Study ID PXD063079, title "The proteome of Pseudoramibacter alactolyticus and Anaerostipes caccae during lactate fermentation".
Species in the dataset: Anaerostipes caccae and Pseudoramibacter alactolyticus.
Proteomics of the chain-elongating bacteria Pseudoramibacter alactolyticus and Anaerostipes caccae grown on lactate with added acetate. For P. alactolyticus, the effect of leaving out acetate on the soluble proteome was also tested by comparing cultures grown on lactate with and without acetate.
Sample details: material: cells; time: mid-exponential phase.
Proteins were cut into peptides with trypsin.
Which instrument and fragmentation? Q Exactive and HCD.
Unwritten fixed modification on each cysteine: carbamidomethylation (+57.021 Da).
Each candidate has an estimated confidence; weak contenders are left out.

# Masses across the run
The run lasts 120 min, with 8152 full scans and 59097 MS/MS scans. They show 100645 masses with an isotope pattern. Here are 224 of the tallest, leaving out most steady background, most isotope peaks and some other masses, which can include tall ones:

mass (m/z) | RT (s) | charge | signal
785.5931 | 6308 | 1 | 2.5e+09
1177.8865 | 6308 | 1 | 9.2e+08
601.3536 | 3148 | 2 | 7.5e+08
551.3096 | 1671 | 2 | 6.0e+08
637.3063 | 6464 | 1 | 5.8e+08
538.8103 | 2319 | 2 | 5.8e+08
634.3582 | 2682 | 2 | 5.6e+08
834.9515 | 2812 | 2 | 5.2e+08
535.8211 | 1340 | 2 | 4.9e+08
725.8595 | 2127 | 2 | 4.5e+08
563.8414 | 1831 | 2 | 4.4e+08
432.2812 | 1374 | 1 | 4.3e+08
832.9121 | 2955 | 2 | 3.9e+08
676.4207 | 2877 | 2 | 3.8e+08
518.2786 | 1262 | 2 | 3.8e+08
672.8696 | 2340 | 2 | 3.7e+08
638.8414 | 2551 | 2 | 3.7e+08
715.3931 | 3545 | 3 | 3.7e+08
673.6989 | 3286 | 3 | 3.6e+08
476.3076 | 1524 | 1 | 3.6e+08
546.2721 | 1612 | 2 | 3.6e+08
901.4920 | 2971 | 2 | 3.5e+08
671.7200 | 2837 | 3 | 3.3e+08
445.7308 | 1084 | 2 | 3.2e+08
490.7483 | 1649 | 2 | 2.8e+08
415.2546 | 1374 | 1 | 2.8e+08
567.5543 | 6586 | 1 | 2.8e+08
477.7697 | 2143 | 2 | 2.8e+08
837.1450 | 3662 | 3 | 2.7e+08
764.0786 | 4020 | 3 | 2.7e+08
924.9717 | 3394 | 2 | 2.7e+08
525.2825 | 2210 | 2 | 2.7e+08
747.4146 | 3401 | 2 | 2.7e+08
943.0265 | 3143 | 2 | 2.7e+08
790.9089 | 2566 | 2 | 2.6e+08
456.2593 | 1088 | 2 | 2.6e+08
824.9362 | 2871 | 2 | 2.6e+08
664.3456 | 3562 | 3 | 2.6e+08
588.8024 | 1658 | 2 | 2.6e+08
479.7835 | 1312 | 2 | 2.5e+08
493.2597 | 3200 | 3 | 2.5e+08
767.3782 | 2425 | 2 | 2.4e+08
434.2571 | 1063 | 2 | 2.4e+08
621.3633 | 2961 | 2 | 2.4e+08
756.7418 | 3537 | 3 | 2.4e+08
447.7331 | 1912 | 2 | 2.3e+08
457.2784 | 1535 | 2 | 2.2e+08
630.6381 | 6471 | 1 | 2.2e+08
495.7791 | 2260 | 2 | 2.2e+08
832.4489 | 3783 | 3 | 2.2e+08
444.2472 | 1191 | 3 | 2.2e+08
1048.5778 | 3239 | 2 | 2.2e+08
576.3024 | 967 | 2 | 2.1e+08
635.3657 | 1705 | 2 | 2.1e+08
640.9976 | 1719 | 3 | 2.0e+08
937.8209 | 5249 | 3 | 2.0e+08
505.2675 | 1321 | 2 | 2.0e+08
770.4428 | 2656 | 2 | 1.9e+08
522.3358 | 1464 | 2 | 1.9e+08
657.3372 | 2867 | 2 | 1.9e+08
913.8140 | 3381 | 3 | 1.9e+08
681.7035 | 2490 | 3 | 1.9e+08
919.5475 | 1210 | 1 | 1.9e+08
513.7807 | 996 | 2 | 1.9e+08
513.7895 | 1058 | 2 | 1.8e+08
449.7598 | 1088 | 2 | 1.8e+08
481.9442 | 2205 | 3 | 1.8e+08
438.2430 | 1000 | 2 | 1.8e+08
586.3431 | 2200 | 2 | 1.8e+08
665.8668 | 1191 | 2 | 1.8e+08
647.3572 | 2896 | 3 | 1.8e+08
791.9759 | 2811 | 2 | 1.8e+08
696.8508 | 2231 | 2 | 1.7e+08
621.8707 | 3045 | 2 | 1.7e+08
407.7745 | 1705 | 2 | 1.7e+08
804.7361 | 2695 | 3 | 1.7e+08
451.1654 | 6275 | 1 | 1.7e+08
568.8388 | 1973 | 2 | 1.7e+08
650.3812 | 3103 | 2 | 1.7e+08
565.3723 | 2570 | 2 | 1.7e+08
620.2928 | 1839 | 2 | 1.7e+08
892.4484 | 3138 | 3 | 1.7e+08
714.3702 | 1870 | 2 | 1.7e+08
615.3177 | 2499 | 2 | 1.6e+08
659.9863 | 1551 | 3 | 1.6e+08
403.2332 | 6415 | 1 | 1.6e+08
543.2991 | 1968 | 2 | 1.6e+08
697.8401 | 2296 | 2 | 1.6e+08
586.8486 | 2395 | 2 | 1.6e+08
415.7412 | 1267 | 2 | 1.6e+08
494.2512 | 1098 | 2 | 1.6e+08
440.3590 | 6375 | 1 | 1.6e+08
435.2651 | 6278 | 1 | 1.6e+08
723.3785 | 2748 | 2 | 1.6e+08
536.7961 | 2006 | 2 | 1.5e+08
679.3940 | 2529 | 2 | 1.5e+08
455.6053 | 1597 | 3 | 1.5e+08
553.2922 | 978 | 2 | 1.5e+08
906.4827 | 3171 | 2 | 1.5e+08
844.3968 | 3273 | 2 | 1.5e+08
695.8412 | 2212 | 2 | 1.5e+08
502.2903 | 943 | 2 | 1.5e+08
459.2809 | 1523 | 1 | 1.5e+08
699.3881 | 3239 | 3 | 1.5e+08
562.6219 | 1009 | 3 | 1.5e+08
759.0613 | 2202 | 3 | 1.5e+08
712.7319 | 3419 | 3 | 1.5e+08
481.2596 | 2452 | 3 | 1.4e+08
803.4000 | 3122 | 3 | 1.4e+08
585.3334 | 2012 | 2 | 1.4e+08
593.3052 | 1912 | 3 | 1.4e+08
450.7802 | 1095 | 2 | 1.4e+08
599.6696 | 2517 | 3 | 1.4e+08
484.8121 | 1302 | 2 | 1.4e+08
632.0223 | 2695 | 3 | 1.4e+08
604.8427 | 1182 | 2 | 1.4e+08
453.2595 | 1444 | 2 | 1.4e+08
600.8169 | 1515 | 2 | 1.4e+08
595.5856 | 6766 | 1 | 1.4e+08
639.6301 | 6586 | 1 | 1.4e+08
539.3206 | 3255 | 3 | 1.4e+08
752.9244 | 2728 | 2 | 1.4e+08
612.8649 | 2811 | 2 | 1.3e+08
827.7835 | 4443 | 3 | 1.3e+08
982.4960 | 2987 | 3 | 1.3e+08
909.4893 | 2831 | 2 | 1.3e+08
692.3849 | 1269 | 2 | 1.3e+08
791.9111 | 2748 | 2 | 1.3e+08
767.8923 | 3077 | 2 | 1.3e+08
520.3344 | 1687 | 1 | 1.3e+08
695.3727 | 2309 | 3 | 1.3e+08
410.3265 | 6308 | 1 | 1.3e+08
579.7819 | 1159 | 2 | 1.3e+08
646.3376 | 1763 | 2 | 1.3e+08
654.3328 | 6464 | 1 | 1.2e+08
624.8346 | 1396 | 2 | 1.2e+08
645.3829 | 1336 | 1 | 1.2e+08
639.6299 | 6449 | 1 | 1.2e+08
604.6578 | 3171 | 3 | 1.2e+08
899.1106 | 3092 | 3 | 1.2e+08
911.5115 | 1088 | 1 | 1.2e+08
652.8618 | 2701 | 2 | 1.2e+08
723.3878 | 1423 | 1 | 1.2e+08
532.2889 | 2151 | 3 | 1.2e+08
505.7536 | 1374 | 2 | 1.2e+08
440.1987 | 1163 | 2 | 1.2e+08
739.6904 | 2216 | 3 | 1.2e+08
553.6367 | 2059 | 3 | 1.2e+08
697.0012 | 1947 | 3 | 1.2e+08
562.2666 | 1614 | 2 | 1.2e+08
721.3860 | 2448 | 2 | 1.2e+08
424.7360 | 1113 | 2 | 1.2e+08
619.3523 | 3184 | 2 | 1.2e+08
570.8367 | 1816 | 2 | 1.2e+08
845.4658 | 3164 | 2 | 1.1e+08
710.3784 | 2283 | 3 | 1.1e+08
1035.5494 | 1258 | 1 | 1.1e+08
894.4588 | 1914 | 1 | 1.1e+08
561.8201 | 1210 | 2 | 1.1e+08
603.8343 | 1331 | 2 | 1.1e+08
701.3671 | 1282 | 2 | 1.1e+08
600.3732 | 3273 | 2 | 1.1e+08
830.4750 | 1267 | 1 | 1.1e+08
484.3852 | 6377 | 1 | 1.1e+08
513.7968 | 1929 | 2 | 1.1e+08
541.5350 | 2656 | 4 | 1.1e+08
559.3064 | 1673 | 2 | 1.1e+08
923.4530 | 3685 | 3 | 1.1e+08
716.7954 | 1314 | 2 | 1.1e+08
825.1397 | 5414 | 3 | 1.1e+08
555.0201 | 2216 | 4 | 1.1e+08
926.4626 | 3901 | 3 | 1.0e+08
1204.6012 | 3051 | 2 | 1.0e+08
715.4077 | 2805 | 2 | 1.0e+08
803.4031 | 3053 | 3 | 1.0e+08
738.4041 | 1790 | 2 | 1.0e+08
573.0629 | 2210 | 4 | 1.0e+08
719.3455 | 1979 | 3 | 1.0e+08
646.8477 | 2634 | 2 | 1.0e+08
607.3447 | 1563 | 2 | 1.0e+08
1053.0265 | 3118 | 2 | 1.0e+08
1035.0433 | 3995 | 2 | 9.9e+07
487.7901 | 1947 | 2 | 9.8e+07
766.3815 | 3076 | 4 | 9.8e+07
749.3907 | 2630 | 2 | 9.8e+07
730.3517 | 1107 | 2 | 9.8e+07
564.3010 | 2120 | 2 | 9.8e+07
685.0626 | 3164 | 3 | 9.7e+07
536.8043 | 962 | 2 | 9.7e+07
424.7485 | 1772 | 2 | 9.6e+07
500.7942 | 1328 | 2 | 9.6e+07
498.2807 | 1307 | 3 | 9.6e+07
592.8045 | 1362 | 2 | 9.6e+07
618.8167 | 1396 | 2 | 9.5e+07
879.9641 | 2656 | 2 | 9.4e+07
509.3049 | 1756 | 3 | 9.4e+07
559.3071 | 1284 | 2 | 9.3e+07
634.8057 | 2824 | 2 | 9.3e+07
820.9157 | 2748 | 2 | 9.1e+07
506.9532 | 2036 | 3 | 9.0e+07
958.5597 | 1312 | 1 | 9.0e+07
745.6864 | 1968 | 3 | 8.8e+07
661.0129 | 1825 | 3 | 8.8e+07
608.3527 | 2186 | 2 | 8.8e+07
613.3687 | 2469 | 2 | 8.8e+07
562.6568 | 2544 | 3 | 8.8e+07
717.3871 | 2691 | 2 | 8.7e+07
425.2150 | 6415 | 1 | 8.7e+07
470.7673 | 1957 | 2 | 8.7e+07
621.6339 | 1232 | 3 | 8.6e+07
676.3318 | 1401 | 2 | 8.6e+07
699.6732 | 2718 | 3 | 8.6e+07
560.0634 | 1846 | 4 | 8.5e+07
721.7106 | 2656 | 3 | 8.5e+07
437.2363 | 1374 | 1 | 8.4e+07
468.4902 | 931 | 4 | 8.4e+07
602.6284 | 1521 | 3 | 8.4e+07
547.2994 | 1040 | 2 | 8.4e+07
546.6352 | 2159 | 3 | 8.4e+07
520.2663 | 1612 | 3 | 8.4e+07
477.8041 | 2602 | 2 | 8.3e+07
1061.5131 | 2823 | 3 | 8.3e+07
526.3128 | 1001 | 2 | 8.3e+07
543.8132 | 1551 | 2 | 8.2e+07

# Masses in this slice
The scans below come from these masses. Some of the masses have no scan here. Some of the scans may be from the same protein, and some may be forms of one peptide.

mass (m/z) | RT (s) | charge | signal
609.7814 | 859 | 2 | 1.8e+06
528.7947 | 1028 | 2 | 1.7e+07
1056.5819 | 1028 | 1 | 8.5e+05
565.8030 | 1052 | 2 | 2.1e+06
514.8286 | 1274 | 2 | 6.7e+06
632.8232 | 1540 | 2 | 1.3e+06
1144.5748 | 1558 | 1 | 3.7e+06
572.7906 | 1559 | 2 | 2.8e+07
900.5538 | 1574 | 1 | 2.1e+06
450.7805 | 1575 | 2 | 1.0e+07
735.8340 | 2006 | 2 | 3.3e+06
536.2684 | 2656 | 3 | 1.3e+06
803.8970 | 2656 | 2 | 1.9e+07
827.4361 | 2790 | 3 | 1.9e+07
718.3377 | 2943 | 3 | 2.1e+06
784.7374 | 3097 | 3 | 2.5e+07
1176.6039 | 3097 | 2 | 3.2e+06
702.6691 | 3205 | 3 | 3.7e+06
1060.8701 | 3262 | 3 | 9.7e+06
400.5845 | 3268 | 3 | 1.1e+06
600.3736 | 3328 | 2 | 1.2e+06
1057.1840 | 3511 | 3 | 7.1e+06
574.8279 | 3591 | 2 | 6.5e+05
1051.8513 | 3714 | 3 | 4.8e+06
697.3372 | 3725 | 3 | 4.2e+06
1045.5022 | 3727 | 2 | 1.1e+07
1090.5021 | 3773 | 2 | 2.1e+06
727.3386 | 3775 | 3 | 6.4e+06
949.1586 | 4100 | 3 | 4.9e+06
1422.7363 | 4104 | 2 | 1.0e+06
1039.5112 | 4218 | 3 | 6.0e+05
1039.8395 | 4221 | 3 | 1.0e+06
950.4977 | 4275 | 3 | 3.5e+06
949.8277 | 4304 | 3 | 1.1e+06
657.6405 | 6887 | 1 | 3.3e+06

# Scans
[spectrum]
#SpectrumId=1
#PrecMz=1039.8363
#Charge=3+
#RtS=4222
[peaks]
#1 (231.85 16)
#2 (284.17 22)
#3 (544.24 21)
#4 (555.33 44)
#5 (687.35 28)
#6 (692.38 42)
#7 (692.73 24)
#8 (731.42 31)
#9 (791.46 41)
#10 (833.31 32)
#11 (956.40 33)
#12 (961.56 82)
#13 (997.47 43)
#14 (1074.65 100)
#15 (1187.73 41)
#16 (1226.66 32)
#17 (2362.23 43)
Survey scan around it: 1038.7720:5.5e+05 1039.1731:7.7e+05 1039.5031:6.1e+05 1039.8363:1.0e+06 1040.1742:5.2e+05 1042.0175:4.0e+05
Proposed sequence: ENM[Oxidation]HYAQCLAGMSFSNALLGIVHSLAHK selected as M+2 (30%); EN[Deamidated]M[Oxidation]HYAQCLAGMSFSNALLGIVHSLAHK selected as M+1 (20%); ENMHYAQCLAGM[Oxidation]SFSNALLGIVHSLAHK selected as M+2 (15%); ENM[Oxidation]HYAQCLAGMSFSN[Deamidated]ALLGIVHSLAHK selected as M+1 (10%); anything else (25%)
Assignments, taking the likeliest candidate: 284.17 y2, 555.33 y5, 692.38 y6, 791.46 y7, 961.56 y9, 1074.65 y10, 1187.73 y11

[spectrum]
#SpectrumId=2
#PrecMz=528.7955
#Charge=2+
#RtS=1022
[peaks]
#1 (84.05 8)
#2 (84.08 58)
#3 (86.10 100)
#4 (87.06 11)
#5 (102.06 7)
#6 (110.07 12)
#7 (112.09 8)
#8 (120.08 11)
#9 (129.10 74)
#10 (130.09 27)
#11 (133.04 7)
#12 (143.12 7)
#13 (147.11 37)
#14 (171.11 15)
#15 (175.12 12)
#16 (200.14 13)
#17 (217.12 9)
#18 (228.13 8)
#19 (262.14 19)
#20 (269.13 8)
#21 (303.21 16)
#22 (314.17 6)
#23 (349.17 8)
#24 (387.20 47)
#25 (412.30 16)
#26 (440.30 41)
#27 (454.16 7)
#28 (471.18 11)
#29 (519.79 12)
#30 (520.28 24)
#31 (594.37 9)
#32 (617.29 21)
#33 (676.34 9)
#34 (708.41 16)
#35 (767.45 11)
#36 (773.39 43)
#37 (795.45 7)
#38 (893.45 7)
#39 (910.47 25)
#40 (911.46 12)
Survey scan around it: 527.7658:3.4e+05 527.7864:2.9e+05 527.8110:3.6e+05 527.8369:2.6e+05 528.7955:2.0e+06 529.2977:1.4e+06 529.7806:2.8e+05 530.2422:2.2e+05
Proposed sequence: RIGLPGNSDK (99%)
Assignments: 147.11 y1, 262.14 y2, 349.17 y3, 617.29 y6, 440.30 b4, 594.37 b6, 708.41 b7, 795.45 b8, 910.47 b9, 129.10 y1-H2O, 130.09 y1-NH3, 893.45 b9-NH3, 412.30 a4, 767.45 a8, 519.79 prec-H2O++, 520.28 prec-NH3++, 143.12 int(IG-CO), 171.11 int(IG), 269.13 int(PGN), 471.18 int(PGNSD), 84.08 imm K-NH3, 86.10 imm L/I, 87.06 imm N, 112.09 imm R-NH3

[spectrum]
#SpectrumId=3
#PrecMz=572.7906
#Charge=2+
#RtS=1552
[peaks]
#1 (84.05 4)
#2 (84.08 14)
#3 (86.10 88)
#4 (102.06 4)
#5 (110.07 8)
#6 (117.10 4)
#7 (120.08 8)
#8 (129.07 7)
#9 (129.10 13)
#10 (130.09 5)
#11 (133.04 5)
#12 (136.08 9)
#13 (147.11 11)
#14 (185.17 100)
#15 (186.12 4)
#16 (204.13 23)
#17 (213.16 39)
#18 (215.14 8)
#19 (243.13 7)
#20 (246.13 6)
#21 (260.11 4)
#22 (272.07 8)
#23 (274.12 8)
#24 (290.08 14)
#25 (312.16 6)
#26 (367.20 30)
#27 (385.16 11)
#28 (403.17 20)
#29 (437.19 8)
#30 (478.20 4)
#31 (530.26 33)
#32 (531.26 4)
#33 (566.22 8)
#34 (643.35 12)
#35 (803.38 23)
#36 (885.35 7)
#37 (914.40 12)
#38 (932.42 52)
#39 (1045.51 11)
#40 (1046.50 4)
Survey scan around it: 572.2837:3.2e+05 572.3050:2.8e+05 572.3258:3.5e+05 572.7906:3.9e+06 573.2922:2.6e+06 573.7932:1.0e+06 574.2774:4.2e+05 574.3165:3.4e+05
Proposed sequence: VLECIYYGK (99%)
Assignments: 147.11 y1, 204.13 y2, 367.20 y3, 530.26 y4, 643.35 y5, 803.38 y6, 932.42 y7, 213.16 b2, 129.10 y1-H2O, 130.09 y1-NH3, 186.12 y2-H2O, 914.40 y7-H2O, 185.17 a2, 215.14 int(LE-CO), 243.13 int(LE), 246.13 int(CI-CO), 272.07 int(EC-H2O), 274.12 int(CI), 290.08 int(EC), 385.16 int(LEC-H2O), 403.17 int(LEC), 437.19 int(CIY), 566.22 int(ECIY), 84.05 imm E-H2O, 84.08 imm K-NH3, 86.10 imm L/I, 102.06 imm E, 133.04 imm C(cam), 136.08 imm Y

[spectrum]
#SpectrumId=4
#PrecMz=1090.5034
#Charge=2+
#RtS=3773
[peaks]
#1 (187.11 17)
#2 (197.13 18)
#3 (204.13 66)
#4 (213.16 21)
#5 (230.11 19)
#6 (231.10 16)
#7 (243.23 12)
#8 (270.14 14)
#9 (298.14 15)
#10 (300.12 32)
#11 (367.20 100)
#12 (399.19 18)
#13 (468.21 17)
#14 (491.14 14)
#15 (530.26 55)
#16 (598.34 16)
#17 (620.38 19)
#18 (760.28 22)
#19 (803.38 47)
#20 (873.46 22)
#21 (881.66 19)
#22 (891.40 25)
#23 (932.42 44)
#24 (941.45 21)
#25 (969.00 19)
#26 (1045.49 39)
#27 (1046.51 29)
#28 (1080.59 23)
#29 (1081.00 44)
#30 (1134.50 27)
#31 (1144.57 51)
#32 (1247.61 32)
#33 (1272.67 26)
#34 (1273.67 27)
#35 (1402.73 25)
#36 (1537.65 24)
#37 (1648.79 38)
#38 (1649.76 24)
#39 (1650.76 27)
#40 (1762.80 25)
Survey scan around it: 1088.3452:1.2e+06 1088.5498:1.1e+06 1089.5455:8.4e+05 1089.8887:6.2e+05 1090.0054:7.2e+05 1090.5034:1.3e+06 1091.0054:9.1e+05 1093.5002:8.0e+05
Proposed sequence: ETSVDDMEKVLECIYYGK selected as M+1 (99%)
Assignments: 204.13 y2, 367.20 y3, 530.26 y4, 803.38 y6, 932.42 y7, 1045.49 y8, 1144.57 y9, 1272.67 y10, 1762.80 y14, 231.10 b2, 1134.50 b10, 1649.76 b14, 187.11 y2-NH3, 300.12 b3-H2O, 399.19 b4-H2O, 760.28 b7-H2O, 1081.00 prec-H2O++, 213.16 int(VL), 491.14 int(DDME), 1273.67 y10 M+1, 1650.76 b14 M+1

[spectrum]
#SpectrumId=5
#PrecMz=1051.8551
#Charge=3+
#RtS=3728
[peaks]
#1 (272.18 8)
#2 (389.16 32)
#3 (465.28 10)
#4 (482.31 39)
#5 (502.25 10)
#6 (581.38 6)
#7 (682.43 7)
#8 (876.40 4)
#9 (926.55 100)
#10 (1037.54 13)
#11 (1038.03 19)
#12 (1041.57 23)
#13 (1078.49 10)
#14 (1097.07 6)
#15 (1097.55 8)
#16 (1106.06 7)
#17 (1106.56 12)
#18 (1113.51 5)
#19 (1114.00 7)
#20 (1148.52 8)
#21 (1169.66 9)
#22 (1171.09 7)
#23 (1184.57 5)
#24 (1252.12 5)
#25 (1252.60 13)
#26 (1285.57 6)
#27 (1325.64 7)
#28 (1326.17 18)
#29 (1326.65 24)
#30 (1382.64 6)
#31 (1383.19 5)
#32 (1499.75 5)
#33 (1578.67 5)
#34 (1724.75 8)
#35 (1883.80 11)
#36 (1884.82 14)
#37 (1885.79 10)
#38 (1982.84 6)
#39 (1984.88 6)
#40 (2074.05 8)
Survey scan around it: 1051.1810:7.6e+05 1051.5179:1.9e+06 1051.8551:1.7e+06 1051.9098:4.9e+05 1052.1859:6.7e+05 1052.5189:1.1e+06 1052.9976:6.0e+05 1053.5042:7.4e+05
Proposed sequence: AMWIFYEHPETTFDDVKDPFTVPPLR selected as M+2 (90%)
Assignments: 482.31 y4, 581.38 y5, 682.43 y6, 926.55 y8, 1041.57 y9, 1169.66 y10, 2074.05 y18, 1037.54 y18++, 1106.06 y19++, 1252.12 y21++, 1325.64 y22++, 389.16 b3, 502.25 b4, 1078.49 b8, 1883.80 b15, 1982.84 b16, 1113.51 b18++, 465.28 y4-NH3, 1097.07 y19-H2O++, 1097.55 y19-NH3++, 1106.56 y19++ M+1, 1114.00 b18++ M+1, 1884.82 b15 M+1

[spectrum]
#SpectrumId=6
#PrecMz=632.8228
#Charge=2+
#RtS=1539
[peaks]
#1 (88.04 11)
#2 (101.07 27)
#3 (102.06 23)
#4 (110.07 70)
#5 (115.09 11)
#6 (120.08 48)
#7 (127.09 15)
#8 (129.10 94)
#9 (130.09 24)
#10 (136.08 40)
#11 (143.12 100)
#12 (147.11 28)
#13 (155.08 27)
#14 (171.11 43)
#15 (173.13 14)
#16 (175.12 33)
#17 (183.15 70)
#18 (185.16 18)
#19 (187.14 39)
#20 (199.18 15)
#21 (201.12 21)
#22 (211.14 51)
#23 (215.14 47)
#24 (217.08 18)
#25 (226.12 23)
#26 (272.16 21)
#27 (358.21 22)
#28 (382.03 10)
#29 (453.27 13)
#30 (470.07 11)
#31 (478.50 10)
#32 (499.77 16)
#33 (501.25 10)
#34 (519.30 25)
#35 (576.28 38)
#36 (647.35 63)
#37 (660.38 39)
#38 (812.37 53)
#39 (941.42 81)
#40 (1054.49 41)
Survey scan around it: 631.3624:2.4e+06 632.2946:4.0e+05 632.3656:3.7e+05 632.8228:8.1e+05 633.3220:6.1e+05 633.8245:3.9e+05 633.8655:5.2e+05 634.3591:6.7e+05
Proposed sequence: IPIEGTYMQGR (99%)
Assignments: 175.12 y1, 812.37 y7, 941.42 y8, 1054.49 y9, 576.28 y10++, 211.14 b2, 453.27 b4, 183.15 a2, 101.07 imm Q, 102.06 imm E, 136.08 imm Y

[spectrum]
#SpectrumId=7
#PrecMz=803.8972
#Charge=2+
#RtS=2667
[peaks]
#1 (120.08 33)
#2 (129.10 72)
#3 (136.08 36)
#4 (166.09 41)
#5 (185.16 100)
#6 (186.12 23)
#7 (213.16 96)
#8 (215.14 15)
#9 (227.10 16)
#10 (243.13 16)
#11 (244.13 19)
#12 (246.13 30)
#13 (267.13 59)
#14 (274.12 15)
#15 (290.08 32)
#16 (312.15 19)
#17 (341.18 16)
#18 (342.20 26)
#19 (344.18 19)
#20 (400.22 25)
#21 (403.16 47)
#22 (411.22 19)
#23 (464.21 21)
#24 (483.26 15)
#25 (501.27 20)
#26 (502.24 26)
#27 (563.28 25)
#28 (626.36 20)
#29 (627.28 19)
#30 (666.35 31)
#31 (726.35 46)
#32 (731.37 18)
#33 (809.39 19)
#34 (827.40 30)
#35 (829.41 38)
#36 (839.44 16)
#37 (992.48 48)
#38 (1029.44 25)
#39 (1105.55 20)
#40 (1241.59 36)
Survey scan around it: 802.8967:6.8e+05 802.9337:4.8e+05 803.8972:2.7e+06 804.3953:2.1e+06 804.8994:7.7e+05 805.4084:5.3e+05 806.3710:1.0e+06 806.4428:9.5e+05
Compared with scan 3, the neutral mass is about 462.21 Da heavier. Shared peaks include that scan's b2. Moved by the same mass: that scan's y2 to 666.35 (y6 here), y3 to 829.41 (y7 here), y4 to 992.48 (y8 here), y5 to 1105.55 (y9 here).
Proposed sequence: VLECIYYGKDVTF (99%)
Assignments: 166.09 y1, 267.13 y2, 666.35 y6, 829.41 y7, 992.48 y8, 1105.55 y9, 213.16 b2, 342.20 b3, 502.24 b4, 1241.59 b10, 185.16 a2, 186.12 int(GK), 215.14 int(LE-CO), 243.13 int(LE), 244.13 int(KD), 246.13 int(CI-CO), 274.12 int(CI), 290.08 int(EC), 400.22 int(GKDV), 403.16 int(LEC), 464.21 int(YGKD), 120.08 imm F, 136.08 imm Y

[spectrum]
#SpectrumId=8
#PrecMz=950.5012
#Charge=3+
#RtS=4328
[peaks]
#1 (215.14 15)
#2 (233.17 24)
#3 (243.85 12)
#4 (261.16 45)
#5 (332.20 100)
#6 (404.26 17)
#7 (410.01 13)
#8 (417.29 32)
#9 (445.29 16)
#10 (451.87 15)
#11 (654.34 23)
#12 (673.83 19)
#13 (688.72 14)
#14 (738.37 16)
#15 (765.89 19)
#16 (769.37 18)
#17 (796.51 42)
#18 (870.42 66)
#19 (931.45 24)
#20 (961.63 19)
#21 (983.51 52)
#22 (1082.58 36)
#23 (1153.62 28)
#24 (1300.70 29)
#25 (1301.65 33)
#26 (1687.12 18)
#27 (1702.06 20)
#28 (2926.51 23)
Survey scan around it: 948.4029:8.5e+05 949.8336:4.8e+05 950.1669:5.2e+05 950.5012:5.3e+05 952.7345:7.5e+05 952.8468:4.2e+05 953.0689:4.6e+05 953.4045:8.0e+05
Proposed sequence: FLAIPSTSGTATEVTAFAVITDYSSGIK selected as M+2 (90%)
Assignments: 404.26 y4, 654.34 y6, 769.37 y7, 870.42 y8, 983.51 y9, 1082.58 y10, 1153.62 y11, 1300.70 y12, 261.16 b2, 332.20 b3, 445.29 b4, 233.17 a2, 417.29 a4, 215.14 int(IT)

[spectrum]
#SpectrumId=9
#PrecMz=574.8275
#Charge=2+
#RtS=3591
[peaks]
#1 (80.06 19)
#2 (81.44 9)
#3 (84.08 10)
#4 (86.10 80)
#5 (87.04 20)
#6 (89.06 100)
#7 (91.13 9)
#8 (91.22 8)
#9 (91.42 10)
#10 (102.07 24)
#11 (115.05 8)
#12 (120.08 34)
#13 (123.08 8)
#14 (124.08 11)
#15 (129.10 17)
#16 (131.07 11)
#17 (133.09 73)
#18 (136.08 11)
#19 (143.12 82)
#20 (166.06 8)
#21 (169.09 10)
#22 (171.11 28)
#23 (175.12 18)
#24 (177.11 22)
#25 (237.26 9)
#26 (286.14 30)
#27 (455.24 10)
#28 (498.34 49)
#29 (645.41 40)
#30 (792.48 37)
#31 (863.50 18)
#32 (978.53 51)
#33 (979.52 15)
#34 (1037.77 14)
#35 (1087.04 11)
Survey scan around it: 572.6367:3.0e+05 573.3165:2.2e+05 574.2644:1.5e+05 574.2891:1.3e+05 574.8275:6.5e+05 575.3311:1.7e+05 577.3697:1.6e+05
Proposed sequence: GIDAFFPILR (99%)
Assignments: 175.12 y1, 498.34 y4, 645.41 y5, 792.48 y6, 863.50 y7, 978.53 y8, 171.11 b2, 286.14 b3, 143.12 a2, 86.10 imm L/I, 120.08 imm F

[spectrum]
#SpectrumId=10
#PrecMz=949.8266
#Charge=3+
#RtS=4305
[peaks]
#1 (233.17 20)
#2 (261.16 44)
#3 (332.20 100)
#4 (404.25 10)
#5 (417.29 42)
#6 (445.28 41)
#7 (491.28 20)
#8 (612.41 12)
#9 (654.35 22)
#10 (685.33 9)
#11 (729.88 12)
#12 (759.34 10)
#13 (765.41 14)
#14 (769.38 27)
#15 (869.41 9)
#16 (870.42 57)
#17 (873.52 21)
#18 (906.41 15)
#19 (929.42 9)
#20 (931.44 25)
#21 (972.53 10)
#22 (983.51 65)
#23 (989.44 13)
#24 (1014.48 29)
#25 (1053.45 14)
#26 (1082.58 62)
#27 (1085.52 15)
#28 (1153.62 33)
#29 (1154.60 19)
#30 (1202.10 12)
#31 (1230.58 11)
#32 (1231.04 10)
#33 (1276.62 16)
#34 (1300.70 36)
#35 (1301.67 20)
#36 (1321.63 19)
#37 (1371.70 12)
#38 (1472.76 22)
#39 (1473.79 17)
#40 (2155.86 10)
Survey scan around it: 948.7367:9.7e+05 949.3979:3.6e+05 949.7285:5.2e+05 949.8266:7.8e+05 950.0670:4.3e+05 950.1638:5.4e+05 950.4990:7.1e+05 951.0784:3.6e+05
Proposed sequence: FLAIPSTSGTATEVTAFAVITDYSSGIK (99%)
Assignments: 404.25 y4, 491.28 y5, 654.35 y6, 769.38 y7, 870.42 y8, 983.51 y9, 1082.58 y10, 1153.62 y11, 1300.70 y12, 1472.76 y14, 1202.10 y24++, 261.16 b2, 332.20 b3, 445.28 b4, 233.17 a2, 417.29 a4

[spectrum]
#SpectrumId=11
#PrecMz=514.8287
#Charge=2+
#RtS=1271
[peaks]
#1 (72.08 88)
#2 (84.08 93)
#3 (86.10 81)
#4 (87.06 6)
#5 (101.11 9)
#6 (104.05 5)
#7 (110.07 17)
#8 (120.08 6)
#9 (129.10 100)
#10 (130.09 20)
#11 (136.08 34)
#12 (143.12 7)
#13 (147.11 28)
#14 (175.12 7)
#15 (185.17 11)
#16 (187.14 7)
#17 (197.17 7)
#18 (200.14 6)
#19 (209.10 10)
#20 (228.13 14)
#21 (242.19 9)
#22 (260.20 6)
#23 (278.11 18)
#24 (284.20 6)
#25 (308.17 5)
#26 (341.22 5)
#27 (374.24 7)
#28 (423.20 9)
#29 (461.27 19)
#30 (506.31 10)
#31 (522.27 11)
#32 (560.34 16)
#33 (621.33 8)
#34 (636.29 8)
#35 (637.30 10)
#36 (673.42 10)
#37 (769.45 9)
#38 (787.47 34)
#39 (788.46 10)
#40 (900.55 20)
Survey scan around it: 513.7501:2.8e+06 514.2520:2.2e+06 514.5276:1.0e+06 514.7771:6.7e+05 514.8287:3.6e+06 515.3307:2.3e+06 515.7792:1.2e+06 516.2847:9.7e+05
Proposed sequence: KLNIVSNLK (99%)
Assignments: 147.11 y1, 260.20 y2, 374.24 y3, 461.27 y4, 560.34 y5, 673.42 y6, 787.47 y7, 900.55 y8, 242.19 b2, 769.45 b7, 129.10 y1-H2O, 130.09 y1-NH3, 101.11 a1, 506.31 prec-NH3++, 200.14 int(LN-CO), 228.13 int(LN), 341.22 int(LNI), 72.08 imm V, 84.08 imm K-NH3, 86.10 imm L/I, 87.06 imm N

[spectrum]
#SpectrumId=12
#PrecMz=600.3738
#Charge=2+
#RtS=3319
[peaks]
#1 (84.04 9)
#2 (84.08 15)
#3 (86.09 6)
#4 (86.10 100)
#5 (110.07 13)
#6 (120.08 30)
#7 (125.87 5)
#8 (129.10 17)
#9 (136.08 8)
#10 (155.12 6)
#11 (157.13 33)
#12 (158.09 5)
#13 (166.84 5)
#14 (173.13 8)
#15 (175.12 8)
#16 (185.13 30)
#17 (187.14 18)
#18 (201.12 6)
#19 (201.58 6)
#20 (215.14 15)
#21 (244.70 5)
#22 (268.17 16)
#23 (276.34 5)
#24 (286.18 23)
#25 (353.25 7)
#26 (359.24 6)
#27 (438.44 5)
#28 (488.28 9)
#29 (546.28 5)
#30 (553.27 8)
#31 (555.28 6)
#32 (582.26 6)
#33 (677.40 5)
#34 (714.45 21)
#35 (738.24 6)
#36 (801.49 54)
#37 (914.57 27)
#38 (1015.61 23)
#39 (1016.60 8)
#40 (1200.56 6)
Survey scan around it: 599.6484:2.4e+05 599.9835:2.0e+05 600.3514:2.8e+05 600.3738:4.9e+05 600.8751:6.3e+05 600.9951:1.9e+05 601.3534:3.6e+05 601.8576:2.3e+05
Proposed sequence: ALTLSLIEAIR (99%)
Assignments: 175.12 y1, 359.24 y3, 714.45 y6, 801.49 y7, 914.57 y8, 1015.61 y9, 185.13 b2, 286.18 b3, 158.09 y1-NH3, 268.17 b3-H2O, 157.13 a2, 173.13 int(LS-CO), 187.14 int(LT-CO), 201.12 int(LS), 215.14 int(LT), 84.04 imm E-H2O, 86.10 imm L/I

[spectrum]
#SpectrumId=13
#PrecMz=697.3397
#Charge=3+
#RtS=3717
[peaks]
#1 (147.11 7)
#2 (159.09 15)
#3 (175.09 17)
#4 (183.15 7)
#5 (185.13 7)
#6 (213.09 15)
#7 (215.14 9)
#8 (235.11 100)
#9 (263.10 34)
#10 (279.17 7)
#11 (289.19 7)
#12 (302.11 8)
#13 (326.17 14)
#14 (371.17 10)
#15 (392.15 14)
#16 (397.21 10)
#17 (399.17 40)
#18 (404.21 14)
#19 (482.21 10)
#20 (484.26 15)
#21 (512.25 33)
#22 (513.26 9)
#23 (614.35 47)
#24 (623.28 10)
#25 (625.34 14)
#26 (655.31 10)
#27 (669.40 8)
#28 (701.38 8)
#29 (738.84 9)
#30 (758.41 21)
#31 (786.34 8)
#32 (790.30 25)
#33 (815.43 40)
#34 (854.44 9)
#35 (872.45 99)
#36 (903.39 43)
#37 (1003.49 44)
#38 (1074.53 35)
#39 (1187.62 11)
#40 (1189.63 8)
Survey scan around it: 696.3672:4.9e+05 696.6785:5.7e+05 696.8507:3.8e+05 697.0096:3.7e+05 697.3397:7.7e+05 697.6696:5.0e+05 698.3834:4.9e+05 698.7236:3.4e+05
Proposed sequence: DFEPDWIIAMGGGSPIDAAK (99%)
Assignments: 147.11 y1, 289.19 y3, 404.21 y4, 614.35 y6, 701.38 y7, 758.41 y8, 815.43 y9, 872.45 y10, 1003.49 y11, 1074.53 y12, 1187.62 y13, 263.10 b2, 392.15 b3, 790.30 b6, 903.39 b7, 854.44 y10-H2O, 235.11 a2, 185.13 int(IA), 213.09 int(PD), 302.11 int(DW), 326.17 int(PID), 397.21 int(PIDA), 399.17 int(PDW), 512.25 int(PDWI), 625.34 int(PDWII), 159.09 imm W

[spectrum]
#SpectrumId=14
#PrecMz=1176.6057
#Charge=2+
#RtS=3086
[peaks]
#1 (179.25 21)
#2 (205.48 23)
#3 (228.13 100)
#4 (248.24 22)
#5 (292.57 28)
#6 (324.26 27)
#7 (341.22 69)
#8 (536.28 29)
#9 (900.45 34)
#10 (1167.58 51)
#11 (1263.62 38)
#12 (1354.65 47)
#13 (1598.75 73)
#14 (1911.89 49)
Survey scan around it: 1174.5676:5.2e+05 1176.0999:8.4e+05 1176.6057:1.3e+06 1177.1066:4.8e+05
Proposed sequence: LNIVSNLKDFGINEEEFNQK selected as M+1 (90%)
Assignments: 536.28 y4, 1354.65 y11, 1911.89 y16, 228.13 b2, 341.22 b3, 1167.58 prec-NH3++

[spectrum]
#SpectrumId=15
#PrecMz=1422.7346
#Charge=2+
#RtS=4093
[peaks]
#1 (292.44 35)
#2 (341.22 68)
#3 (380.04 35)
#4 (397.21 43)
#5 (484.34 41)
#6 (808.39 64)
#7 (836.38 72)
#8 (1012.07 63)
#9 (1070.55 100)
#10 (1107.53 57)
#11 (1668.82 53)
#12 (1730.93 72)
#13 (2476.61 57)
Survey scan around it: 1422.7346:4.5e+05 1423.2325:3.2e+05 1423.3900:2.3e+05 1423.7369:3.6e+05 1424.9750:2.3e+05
Proposed sequence: YPLADFEITPDIAIVDPALAETM[Oxidation]PPK selected as M+1 (55%); anything else (45%)
Assignments: 341.22 y3, 1070.55 y10, 836.38 b7, 397.21 int(PLAD)

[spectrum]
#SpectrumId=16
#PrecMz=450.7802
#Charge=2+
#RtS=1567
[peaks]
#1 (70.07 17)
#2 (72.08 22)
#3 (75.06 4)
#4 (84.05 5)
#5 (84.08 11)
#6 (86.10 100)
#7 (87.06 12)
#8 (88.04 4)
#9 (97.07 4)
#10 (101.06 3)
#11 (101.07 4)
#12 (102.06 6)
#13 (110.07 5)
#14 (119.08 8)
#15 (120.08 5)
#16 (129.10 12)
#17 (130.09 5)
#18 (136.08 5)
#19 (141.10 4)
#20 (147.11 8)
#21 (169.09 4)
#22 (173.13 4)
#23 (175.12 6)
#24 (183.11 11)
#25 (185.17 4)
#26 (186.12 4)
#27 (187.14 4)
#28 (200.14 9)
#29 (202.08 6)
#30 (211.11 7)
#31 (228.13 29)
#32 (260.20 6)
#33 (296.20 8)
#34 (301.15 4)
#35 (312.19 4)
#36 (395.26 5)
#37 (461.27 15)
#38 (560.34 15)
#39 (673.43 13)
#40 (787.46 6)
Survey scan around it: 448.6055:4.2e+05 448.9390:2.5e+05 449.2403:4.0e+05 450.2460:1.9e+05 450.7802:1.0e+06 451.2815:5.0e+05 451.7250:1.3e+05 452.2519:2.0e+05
Against scan 11, the neutral mass is about 128.10 Da lighter. Shared peaks include scan 11's y1, y2, y4, y5 and y6.
Proposed sequence: LNIVSNLK (99%)
Assignments: 147.11 y1, 260.20 y2, 461.27 y4, 560.34 y5, 673.43 y6, 228.13 b2, 129.10 y1-H2O, 130.09 y1-NH3, 211.11 b2-NH3, 200.14 a2, 202.08 int(SN), 301.15 int(VSN), 72.08 imm V, 84.08 imm K-NH3, 86.10 imm L/I, 87.06 imm N

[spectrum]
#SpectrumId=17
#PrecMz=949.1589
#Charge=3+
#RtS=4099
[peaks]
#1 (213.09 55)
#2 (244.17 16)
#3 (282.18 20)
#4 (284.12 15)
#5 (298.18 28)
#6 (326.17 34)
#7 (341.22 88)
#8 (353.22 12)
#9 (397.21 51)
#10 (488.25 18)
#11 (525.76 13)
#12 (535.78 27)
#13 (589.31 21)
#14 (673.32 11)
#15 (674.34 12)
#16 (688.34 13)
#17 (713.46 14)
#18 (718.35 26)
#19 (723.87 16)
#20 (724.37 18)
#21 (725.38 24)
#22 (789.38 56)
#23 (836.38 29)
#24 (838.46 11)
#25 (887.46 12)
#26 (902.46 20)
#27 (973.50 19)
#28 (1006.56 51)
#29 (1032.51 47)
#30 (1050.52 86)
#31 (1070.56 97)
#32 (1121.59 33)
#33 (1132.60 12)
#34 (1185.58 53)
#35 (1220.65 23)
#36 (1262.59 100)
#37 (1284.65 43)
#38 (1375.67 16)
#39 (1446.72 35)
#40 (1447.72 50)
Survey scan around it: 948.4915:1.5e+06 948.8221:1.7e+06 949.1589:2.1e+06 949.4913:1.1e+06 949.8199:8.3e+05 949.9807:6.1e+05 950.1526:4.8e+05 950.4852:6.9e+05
Proposed sequence: YPLADFEITPDIAIVDPALAETM[Oxidation]PPK selected as M+2 (98%)
Assignments: 244.17 y2, 341.22 y3, 488.25 y4, 589.31 y5, 718.35 y6, 789.38 y7, 902.46 y8, 973.50 y9, 1070.56 y10, 535.78 y10++, 1185.58 y11, 1284.65 y12, 836.38 b7, 1050.52 b9, 1262.59 b11, 1375.67 b12, 1446.72 b13, 725.38 y7-CH4SO, 1006.56 y10-CH4SO, 1121.59 y11-CH4SO, 1220.65 y12-CH4SO, 1032.51 b9-H2O, 213.09 int(PD), 282.18 int(PLA), 284.12 int(DPA), 326.17 int(PDI), 353.22 int(PALA), 397.21 int(PLAD), 673.32 int(PLADFE), 1447.72 b13 M+1

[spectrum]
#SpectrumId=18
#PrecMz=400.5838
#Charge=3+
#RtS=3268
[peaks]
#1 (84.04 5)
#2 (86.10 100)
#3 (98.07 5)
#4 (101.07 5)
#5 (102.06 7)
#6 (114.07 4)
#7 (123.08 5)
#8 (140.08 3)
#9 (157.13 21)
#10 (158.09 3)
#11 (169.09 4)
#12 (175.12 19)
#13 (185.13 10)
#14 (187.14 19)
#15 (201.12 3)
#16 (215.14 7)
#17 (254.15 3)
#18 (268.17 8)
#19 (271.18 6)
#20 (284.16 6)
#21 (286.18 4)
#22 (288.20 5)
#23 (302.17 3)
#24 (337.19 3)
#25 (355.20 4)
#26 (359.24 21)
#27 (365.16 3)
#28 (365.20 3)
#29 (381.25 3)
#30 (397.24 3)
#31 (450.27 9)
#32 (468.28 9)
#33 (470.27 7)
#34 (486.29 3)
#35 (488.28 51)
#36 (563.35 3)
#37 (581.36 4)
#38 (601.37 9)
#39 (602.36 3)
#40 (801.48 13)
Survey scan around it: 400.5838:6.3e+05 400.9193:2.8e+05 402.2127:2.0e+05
The same neutral mass as scan 12, in a different charge state. Shared peaks include that scan's b2, b3, y1, y3 and y7.
Proposed sequence: ALTLSLIEAIR (99%)
Assignments: 175.12 y1, 288.20 y2, 359.24 y3, 488.28 y4, 601.37 y5, 801.48 y7, 185.13 b2, 286.18 b3, 486.29 b5, 158.09 y1-NH3, 271.18 y2-NH3, 470.27 y4-H2O, 268.17 b3-H2O, 381.25 b4-H2O, 468.28 b5-H2O, 581.36 b6-H2O, 157.13 a2, 187.14 int(LT-CO), 201.12 int(LS), 215.14 int(LT), 284.16 int(TLS-H2O), 302.17 int(TLS), 84.04 imm E-H2O, 86.10 imm L/I, 102.06 imm E

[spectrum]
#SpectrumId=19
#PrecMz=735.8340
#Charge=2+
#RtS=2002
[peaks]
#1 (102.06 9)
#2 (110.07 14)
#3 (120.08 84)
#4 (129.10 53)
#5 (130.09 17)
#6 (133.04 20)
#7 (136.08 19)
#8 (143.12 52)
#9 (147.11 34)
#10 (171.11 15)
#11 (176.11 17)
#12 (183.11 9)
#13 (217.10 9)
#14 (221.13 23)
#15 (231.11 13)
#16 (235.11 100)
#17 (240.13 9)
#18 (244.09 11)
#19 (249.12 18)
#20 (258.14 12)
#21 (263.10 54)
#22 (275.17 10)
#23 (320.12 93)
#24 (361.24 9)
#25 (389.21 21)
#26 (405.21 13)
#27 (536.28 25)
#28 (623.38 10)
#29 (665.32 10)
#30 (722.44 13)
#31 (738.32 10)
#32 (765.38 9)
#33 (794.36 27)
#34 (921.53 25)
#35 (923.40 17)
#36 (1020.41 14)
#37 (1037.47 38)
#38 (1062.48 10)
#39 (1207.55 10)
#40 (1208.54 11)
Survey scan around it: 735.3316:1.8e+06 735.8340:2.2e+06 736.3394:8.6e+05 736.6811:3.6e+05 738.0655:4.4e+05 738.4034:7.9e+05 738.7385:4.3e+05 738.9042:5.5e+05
Proposed sequence: DFGINEEEFNQK selected as M+1 (99%)
Assignments: 147.11 y1, 275.17 y2, 389.21 y3, 536.28 y4, 665.32 y5, 794.36 y6, 923.40 y7, 1207.55 y10, 263.10 b2, 320.12 b3, 129.10 y1-H2O, 130.09 y1-NH3, 258.14 y2-NH3, 1020.41 y8-NH3, 235.11 a2, 143.12 int(GI-CO), 171.11 int(GI), 244.09 int(NE), 102.06 imm E, 120.08 imm F

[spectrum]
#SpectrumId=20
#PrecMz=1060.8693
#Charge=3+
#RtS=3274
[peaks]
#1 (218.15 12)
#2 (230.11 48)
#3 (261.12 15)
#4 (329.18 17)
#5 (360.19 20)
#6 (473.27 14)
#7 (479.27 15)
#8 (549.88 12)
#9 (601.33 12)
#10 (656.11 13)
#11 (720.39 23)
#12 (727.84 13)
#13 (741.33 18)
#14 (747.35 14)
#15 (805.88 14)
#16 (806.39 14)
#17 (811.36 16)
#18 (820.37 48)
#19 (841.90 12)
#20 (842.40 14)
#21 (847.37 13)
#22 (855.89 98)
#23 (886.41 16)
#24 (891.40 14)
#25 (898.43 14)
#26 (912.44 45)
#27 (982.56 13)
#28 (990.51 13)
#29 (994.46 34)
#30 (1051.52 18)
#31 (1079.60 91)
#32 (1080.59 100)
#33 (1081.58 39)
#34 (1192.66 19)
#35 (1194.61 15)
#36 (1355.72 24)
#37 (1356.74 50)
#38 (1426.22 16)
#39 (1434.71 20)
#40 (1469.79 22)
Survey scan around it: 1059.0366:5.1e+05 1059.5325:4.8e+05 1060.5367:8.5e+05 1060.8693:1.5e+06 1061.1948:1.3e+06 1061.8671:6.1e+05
Proposed sequence: TGAVFDTGHITHGCANAIYLPYVIQFNAK selected as M+2 (90%)
Assignments: 218.15 y2, 479.27 y4, 720.39 y6, 1079.60 y9, 1192.66 y10, 1355.72 y11, 230.11 b3, 329.18 b4, 886.41 b9, 820.37 b16++, 855.89 b17++, 912.44 b18++, 811.36 b16-H2O++, 847.37 b17-NH3++, 261.12 int(PY), 360.19 int(PYV), 473.27 int(LPYV), 601.33 int(PYVIQ)

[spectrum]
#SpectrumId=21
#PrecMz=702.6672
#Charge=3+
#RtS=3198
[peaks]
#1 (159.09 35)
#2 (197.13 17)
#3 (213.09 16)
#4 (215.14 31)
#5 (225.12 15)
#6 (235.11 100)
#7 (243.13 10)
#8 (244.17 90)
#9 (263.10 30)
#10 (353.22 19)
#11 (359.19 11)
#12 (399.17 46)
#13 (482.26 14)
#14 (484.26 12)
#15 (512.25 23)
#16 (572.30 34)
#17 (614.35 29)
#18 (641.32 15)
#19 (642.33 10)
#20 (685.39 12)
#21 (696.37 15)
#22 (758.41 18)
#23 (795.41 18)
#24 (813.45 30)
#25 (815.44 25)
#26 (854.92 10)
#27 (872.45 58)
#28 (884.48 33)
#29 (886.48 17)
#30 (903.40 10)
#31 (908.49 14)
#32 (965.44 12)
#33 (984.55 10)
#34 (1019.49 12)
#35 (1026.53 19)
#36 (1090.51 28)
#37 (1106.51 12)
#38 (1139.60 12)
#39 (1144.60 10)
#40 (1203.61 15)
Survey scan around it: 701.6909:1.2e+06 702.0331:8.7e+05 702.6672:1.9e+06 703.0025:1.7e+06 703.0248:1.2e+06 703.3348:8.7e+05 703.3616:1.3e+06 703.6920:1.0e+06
Relative to scan 13, the neutral mass is about 15.98 Da heavier. Shared peaks include scan 13's b2, b7, y6, y8, y9 and y10. Shifted by that mass: that scan's y11 to 1019.49, y12 to 1090.51, y13 to 1203.61.
Proposed sequence: DFEPDWIIAM[Oxidation]GGGSPIDAAK (90%)
Assignments: 614.35 y6, 758.41 y8, 815.44 y9, 872.45 y10, 1019.49 y11, 1090.51 y12, 1203.61 y13, 263.10 b2, 903.40 b7, 1026.53 y12-CH4SO, 235.11 a2, 399.17 int(PDW), 512.25 int(PDWI), 159.09 imm W

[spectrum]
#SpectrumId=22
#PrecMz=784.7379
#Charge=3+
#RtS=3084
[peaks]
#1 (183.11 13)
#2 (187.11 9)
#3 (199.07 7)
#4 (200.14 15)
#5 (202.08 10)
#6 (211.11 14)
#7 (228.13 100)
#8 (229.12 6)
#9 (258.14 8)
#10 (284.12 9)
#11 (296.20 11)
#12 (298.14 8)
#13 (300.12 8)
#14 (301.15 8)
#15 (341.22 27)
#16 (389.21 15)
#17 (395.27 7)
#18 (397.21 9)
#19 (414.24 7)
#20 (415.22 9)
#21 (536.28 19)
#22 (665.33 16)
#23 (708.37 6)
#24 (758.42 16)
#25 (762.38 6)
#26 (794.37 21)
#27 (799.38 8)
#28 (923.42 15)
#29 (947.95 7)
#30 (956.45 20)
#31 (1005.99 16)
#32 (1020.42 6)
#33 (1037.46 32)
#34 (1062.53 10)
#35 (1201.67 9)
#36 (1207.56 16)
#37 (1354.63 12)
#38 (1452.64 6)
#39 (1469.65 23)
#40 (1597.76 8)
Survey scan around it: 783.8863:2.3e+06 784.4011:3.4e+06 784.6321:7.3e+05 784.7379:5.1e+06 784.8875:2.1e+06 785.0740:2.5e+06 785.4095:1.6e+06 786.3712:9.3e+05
Proposed sequence: LNIVSNLKDFGINEEEFNQK selected as M+1 (99%)
Assignments: 389.21 y3, 536.28 y4, 665.33 y5, 794.37 y6, 923.42 y7, 1037.46 y8, 1207.56 y10, 1354.63 y11, 1469.65 y12, 1597.76 y13, 799.38 y13++, 956.45 y16++, 1005.99 y17++, 1062.53 y18++, 228.13 b2, 341.22 b3, 258.14 y2-NH3, 1452.64 y12-NH3, 947.95 y16-NH3++, 211.11 b2-NH3, 200.14 a2, 187.11 int(VS), 202.08 int(SN), 301.15 int(VSN), 414.24 int(NIVS)

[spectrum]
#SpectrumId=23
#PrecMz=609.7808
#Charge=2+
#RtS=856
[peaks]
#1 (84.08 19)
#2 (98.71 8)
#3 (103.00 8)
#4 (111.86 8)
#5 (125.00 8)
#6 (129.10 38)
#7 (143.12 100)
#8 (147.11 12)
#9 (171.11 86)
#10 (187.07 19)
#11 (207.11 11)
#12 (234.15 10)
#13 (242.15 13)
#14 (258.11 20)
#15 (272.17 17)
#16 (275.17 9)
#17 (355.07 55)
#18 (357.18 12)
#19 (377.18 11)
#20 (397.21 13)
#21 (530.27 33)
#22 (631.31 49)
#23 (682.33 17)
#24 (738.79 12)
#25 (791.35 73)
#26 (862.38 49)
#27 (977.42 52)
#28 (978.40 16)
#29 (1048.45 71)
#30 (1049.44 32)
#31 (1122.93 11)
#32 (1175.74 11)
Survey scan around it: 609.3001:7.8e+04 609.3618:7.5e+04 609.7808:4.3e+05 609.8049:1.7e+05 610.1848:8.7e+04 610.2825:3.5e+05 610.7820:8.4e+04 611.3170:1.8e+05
Proposed sequence: AVADACTGSNPR (99%)
Assignments: 272.17 y2, 530.27 y5, 631.31 y6, 791.35 y7, 862.38 y8, 977.42 y9, 1048.45 y10, 171.11 b2, 242.15 b3, 357.18 b4, 143.12 a2, 187.07 int(AD), 258.11 int(ADA)

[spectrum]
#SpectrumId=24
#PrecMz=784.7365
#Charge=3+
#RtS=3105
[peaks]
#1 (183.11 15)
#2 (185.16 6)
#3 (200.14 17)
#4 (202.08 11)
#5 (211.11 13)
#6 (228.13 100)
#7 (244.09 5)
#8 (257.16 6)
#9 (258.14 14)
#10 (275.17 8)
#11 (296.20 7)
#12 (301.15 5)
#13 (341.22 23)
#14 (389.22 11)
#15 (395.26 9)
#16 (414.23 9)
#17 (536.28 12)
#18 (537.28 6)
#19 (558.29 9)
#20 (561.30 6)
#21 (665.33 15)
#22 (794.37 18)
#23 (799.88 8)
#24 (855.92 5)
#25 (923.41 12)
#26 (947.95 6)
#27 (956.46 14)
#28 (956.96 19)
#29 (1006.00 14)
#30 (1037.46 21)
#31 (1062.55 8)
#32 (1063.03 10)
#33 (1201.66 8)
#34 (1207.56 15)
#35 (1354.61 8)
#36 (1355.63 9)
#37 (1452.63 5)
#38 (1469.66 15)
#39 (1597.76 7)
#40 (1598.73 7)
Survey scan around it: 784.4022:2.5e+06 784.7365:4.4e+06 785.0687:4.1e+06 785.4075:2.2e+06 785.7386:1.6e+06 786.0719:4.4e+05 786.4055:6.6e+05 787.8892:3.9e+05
Proposed sequence: LNIVSNLKDFGINEEEFNQK selected as M+1 (99%)
Assignments: 275.17 y2, 389.22 y3, 536.28 y4, 665.33 y5, 794.37 y6, 923.41 y7, 1037.46 y8, 1207.56 y10, 1469.66 y12, 1597.76 y13, 855.92 y14++, 956.46 y16++, 1006.00 y17++, 228.13 b2, 341.22 b3, 1201.66 b11, 257.16 y2-H2O, 258.14 y2-NH3, 1452.63 y12-NH3, 947.95 y16-NH3++, 211.11 b2-NH3, 200.14 a2, 202.08 int(SN), 244.09 int(NE), 301.15 int(VSN), 414.23 int(NIVS), 956.96 y16++ M+1

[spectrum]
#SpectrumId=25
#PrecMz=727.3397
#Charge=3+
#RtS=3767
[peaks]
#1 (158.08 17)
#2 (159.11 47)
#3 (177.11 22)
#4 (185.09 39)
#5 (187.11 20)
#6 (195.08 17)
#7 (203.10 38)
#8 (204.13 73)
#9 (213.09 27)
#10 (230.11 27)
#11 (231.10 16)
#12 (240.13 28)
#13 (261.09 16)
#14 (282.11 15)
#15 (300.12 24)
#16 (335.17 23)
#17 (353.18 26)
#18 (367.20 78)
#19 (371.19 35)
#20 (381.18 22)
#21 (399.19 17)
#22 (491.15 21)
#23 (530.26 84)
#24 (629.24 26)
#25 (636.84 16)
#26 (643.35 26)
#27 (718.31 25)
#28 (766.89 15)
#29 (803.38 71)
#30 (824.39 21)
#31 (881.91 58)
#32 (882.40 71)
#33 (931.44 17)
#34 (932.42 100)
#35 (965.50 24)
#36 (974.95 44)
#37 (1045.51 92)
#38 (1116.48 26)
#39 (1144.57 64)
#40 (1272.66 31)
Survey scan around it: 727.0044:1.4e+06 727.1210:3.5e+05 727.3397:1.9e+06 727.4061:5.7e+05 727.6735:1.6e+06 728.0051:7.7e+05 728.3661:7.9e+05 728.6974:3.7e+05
Proposed sequence: ETSVDDMEKVLECIYYGK selected as M+1 (99%)
Assignments: 204.13 y2, 367.20 y3, 530.26 y4, 643.35 y5, 803.38 y6, 932.42 y7, 1045.51 y8, 1144.57 y9, 1272.66 y10, 636.84 y10++, 824.39 y13++, 881.91 y14++, 931.44 y15++, 974.95 y16++, 231.10 b2, 187.11 y2-NH3, 213.09 b2-H2O, 300.12 b3-H2O, 399.19 b4-H2O, 629.24 b6-H2O, 1116.48 b10-H2O, 203.10 a2, 261.09 int(ME), 882.40 y14++ M+1

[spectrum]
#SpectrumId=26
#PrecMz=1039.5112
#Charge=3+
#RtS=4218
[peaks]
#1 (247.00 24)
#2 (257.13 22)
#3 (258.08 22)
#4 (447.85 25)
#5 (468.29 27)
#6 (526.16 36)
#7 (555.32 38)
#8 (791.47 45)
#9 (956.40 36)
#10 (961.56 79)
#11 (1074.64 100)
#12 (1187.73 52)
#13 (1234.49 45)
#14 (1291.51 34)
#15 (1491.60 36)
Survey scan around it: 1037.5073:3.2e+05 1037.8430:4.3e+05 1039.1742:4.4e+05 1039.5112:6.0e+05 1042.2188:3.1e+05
Proposed sequence: ENM[Oxidation]HYAQCLAGMSFSNALLGIVHSLAHK selected as M+1 (75%); ENMH[Oxidation]YAQCLAGMSFSNALLGIVHSLAHK selected as M+1 (5%); ENMHYAQCLAGM[Oxidation]SFSNALLGIVHSLAHK selected as M+1 (5%)
Assignments, taking the likeliest candidate: 468.29 y4, 555.32 y5, 961.56 y9, 1074.64 y10, 1187.73 y11, 1234.49 b10, 1291.51 b11

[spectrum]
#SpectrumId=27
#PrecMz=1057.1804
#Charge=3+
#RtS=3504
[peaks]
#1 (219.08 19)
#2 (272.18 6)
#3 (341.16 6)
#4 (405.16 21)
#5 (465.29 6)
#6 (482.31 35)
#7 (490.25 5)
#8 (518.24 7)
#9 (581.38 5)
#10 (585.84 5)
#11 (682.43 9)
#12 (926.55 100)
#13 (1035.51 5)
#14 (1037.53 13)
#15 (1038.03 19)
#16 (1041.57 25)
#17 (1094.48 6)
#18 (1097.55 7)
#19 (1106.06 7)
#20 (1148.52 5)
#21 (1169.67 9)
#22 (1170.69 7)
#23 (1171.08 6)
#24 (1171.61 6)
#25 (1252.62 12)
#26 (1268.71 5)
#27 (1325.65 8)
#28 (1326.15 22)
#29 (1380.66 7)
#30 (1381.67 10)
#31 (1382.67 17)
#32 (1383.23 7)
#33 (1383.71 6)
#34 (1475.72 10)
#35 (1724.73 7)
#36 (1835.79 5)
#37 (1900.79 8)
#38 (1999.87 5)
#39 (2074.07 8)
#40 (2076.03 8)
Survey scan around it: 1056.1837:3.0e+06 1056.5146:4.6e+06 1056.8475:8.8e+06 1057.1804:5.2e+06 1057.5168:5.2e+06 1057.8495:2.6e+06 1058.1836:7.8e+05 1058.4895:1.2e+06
Proposed sequence: AM[Oxidation]WIFYEHPETTFDDVKDPFTVPPLR selected as M+2 (90%)
Assignments: 482.31 y4, 581.38 y5, 682.43 y6, 926.55 y8, 1041.57 y9, 1169.67 y10, 2074.07 y18, 1037.53 y18++, 1106.06 y19++, 1325.65 y22++, 219.08 b2, 405.16 b3, 518.24 b4, 1094.48 b8, 465.29 y4-NH3, 1097.55 y19-NH3++, 341.16 b3-CH4SO, 1835.79 b15-CH4SO, 490.25 a4, 1038.03 y18++ M+1, 1326.15 y22++ M+1

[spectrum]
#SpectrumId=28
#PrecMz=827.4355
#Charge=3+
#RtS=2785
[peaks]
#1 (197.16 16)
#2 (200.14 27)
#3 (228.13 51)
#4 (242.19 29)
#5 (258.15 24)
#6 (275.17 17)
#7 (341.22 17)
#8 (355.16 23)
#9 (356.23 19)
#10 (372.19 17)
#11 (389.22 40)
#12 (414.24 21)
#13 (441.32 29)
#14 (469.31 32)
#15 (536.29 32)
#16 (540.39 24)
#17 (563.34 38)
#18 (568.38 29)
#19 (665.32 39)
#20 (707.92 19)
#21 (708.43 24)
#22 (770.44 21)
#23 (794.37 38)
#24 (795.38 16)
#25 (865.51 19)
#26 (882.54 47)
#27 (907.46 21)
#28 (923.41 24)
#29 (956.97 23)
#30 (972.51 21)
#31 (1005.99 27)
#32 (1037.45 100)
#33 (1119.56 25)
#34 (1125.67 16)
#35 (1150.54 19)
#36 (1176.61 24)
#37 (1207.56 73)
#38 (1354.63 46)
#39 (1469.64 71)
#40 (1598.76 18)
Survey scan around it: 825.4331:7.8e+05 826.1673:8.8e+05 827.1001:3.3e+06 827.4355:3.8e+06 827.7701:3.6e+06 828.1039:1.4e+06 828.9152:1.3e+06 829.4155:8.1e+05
Proposed sequence: KLNIVSNLKDFGINEEEFNQK selected as M+1 (99%)
Assignments: 275.17 y2, 389.22 y3, 536.29 y4, 665.32 y5, 794.37 y6, 923.41 y7, 1037.45 y8, 1150.54 y9, 1207.56 y10, 1354.63 y11, 1469.64 y12, 1005.99 y17++, 1119.56 y19++, 242.19 b2, 356.23 b3, 469.31 b4, 568.38 b5, 882.54 b8, 1125.67 b10, 563.34 b10++, 972.51 b17++, 258.15 y2-NH3, 372.19 y3-NH3, 865.51 b8-NH3, 770.44 b14-NH3++, 441.32 a4, 540.39 a5, 200.14 int(LN-CO), 228.13 int(LN), 341.22 int(LNI), 414.24 int(NIVS)

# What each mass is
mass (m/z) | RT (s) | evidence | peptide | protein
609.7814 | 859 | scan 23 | AVADACTGSNPR | adh
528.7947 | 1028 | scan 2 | RIGLPGNSDK | adh
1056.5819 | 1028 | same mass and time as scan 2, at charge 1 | RIGLPGNSDK | adh
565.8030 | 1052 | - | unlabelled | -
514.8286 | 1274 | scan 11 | KLNIVSNLK | adh
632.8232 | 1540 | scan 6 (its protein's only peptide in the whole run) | IPIEGTYMQGR | Cell envelope-like function transcriptional attenuator common domain protein (B0MCX4) (rests on one peptide)
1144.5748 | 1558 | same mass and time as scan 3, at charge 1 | VLECIYYGK | adh
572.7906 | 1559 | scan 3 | VLECIYYGK | adh
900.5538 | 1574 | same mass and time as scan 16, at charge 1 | LNIVSNLK | adh
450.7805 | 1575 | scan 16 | LNIVSNLK | adh
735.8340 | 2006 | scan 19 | DFGINEEEFNQK selected as M+1 | adh
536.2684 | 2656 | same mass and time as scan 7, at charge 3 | VLECIYYGKDVTF | adh
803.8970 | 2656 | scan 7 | VLECIYYGKDVTF | adh
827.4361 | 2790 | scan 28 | KLNIVSNLKDFGINEEEFNQK selected as M+1 | adh
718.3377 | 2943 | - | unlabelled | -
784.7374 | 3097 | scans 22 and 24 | LNIVSNLKDFGINEEEFNQK selected as M+1 | adh
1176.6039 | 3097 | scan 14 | LNIVSNLKDFGINEEEFNQK selected as M+1 | adh
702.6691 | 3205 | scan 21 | DFEPDWIIAM[Oxidation]GGGSPIDAAK | adh
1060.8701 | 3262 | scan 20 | TGAVFDTGHITHGCANAIYLPYVIQFNAK selected as M+2 | adh
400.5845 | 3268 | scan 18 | ALTLSLIEAIR | adh
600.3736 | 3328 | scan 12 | ALTLSLIEAIR | adh
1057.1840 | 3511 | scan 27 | AM[Oxidation]WIFYEHPETTFDDVKDPFTVPPLR selected as M+2 | adh
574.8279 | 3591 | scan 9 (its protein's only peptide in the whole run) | GIDAFFPILR | Glycerate kinase (B0MIB1) (rests on one peptide)
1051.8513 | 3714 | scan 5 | AMWIFYEHPETTFDDVKDPFTVPPLR selected as M+2 | adh
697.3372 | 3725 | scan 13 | DFEPDWIIAMGGGSPIDAAK | adh
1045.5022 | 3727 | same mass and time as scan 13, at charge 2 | DFEPDWIIAMGGGSPIDAAK | adh
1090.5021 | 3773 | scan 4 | ETSVDDMEKVLECIYYGK selected as M+1 | adh
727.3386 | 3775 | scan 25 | ETSVDDMEKVLECIYYGK selected as M+1 | adh
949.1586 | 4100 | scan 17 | YPLADFEITPDIAIVDPALAETM[Oxidation]PPK selected as M+2 | adh
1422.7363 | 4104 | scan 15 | YPLADFEITPDIAIVDPALAETM[Oxidation]PPK selected as M+1 (uncertain) | adh, if the peptide is right
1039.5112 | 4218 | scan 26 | ENM[Oxidation]HYAQCLAGMSFSNALLGIVHSLAHK selected as M+1 (site uncertain) | adh
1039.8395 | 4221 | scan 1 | ENM[Oxidation]HYAQCLAGMSFSNALLGIVHSLAHK selected as M+2 (only a guess) | adh, if the peptide is right
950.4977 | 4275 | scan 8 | FLAIPSTSGTATEVTAFAVITDYSSGIK selected as M+2 | adh
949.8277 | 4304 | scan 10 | FLAIPSTSGTATEVTAFAVITDYSSGIK | adh
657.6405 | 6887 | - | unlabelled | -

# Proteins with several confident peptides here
- Scans 2, 3, 4, 5, 7, 8, 10, 11, 12, 13, 14, 16, 17, 18, 19, 20, 21, 22, 23, 24, 25, 26, 27 and 28: 17 peptides of NADPH-dependent butanol dehydrogenase (adh, B0ME48, Anaerostipes caccae). These scans cover residues 81-126, 131-184, 237-293, 305-325, 330-350 and 358-391 of its 391 residues. Scans 1 and 15 may belong here too.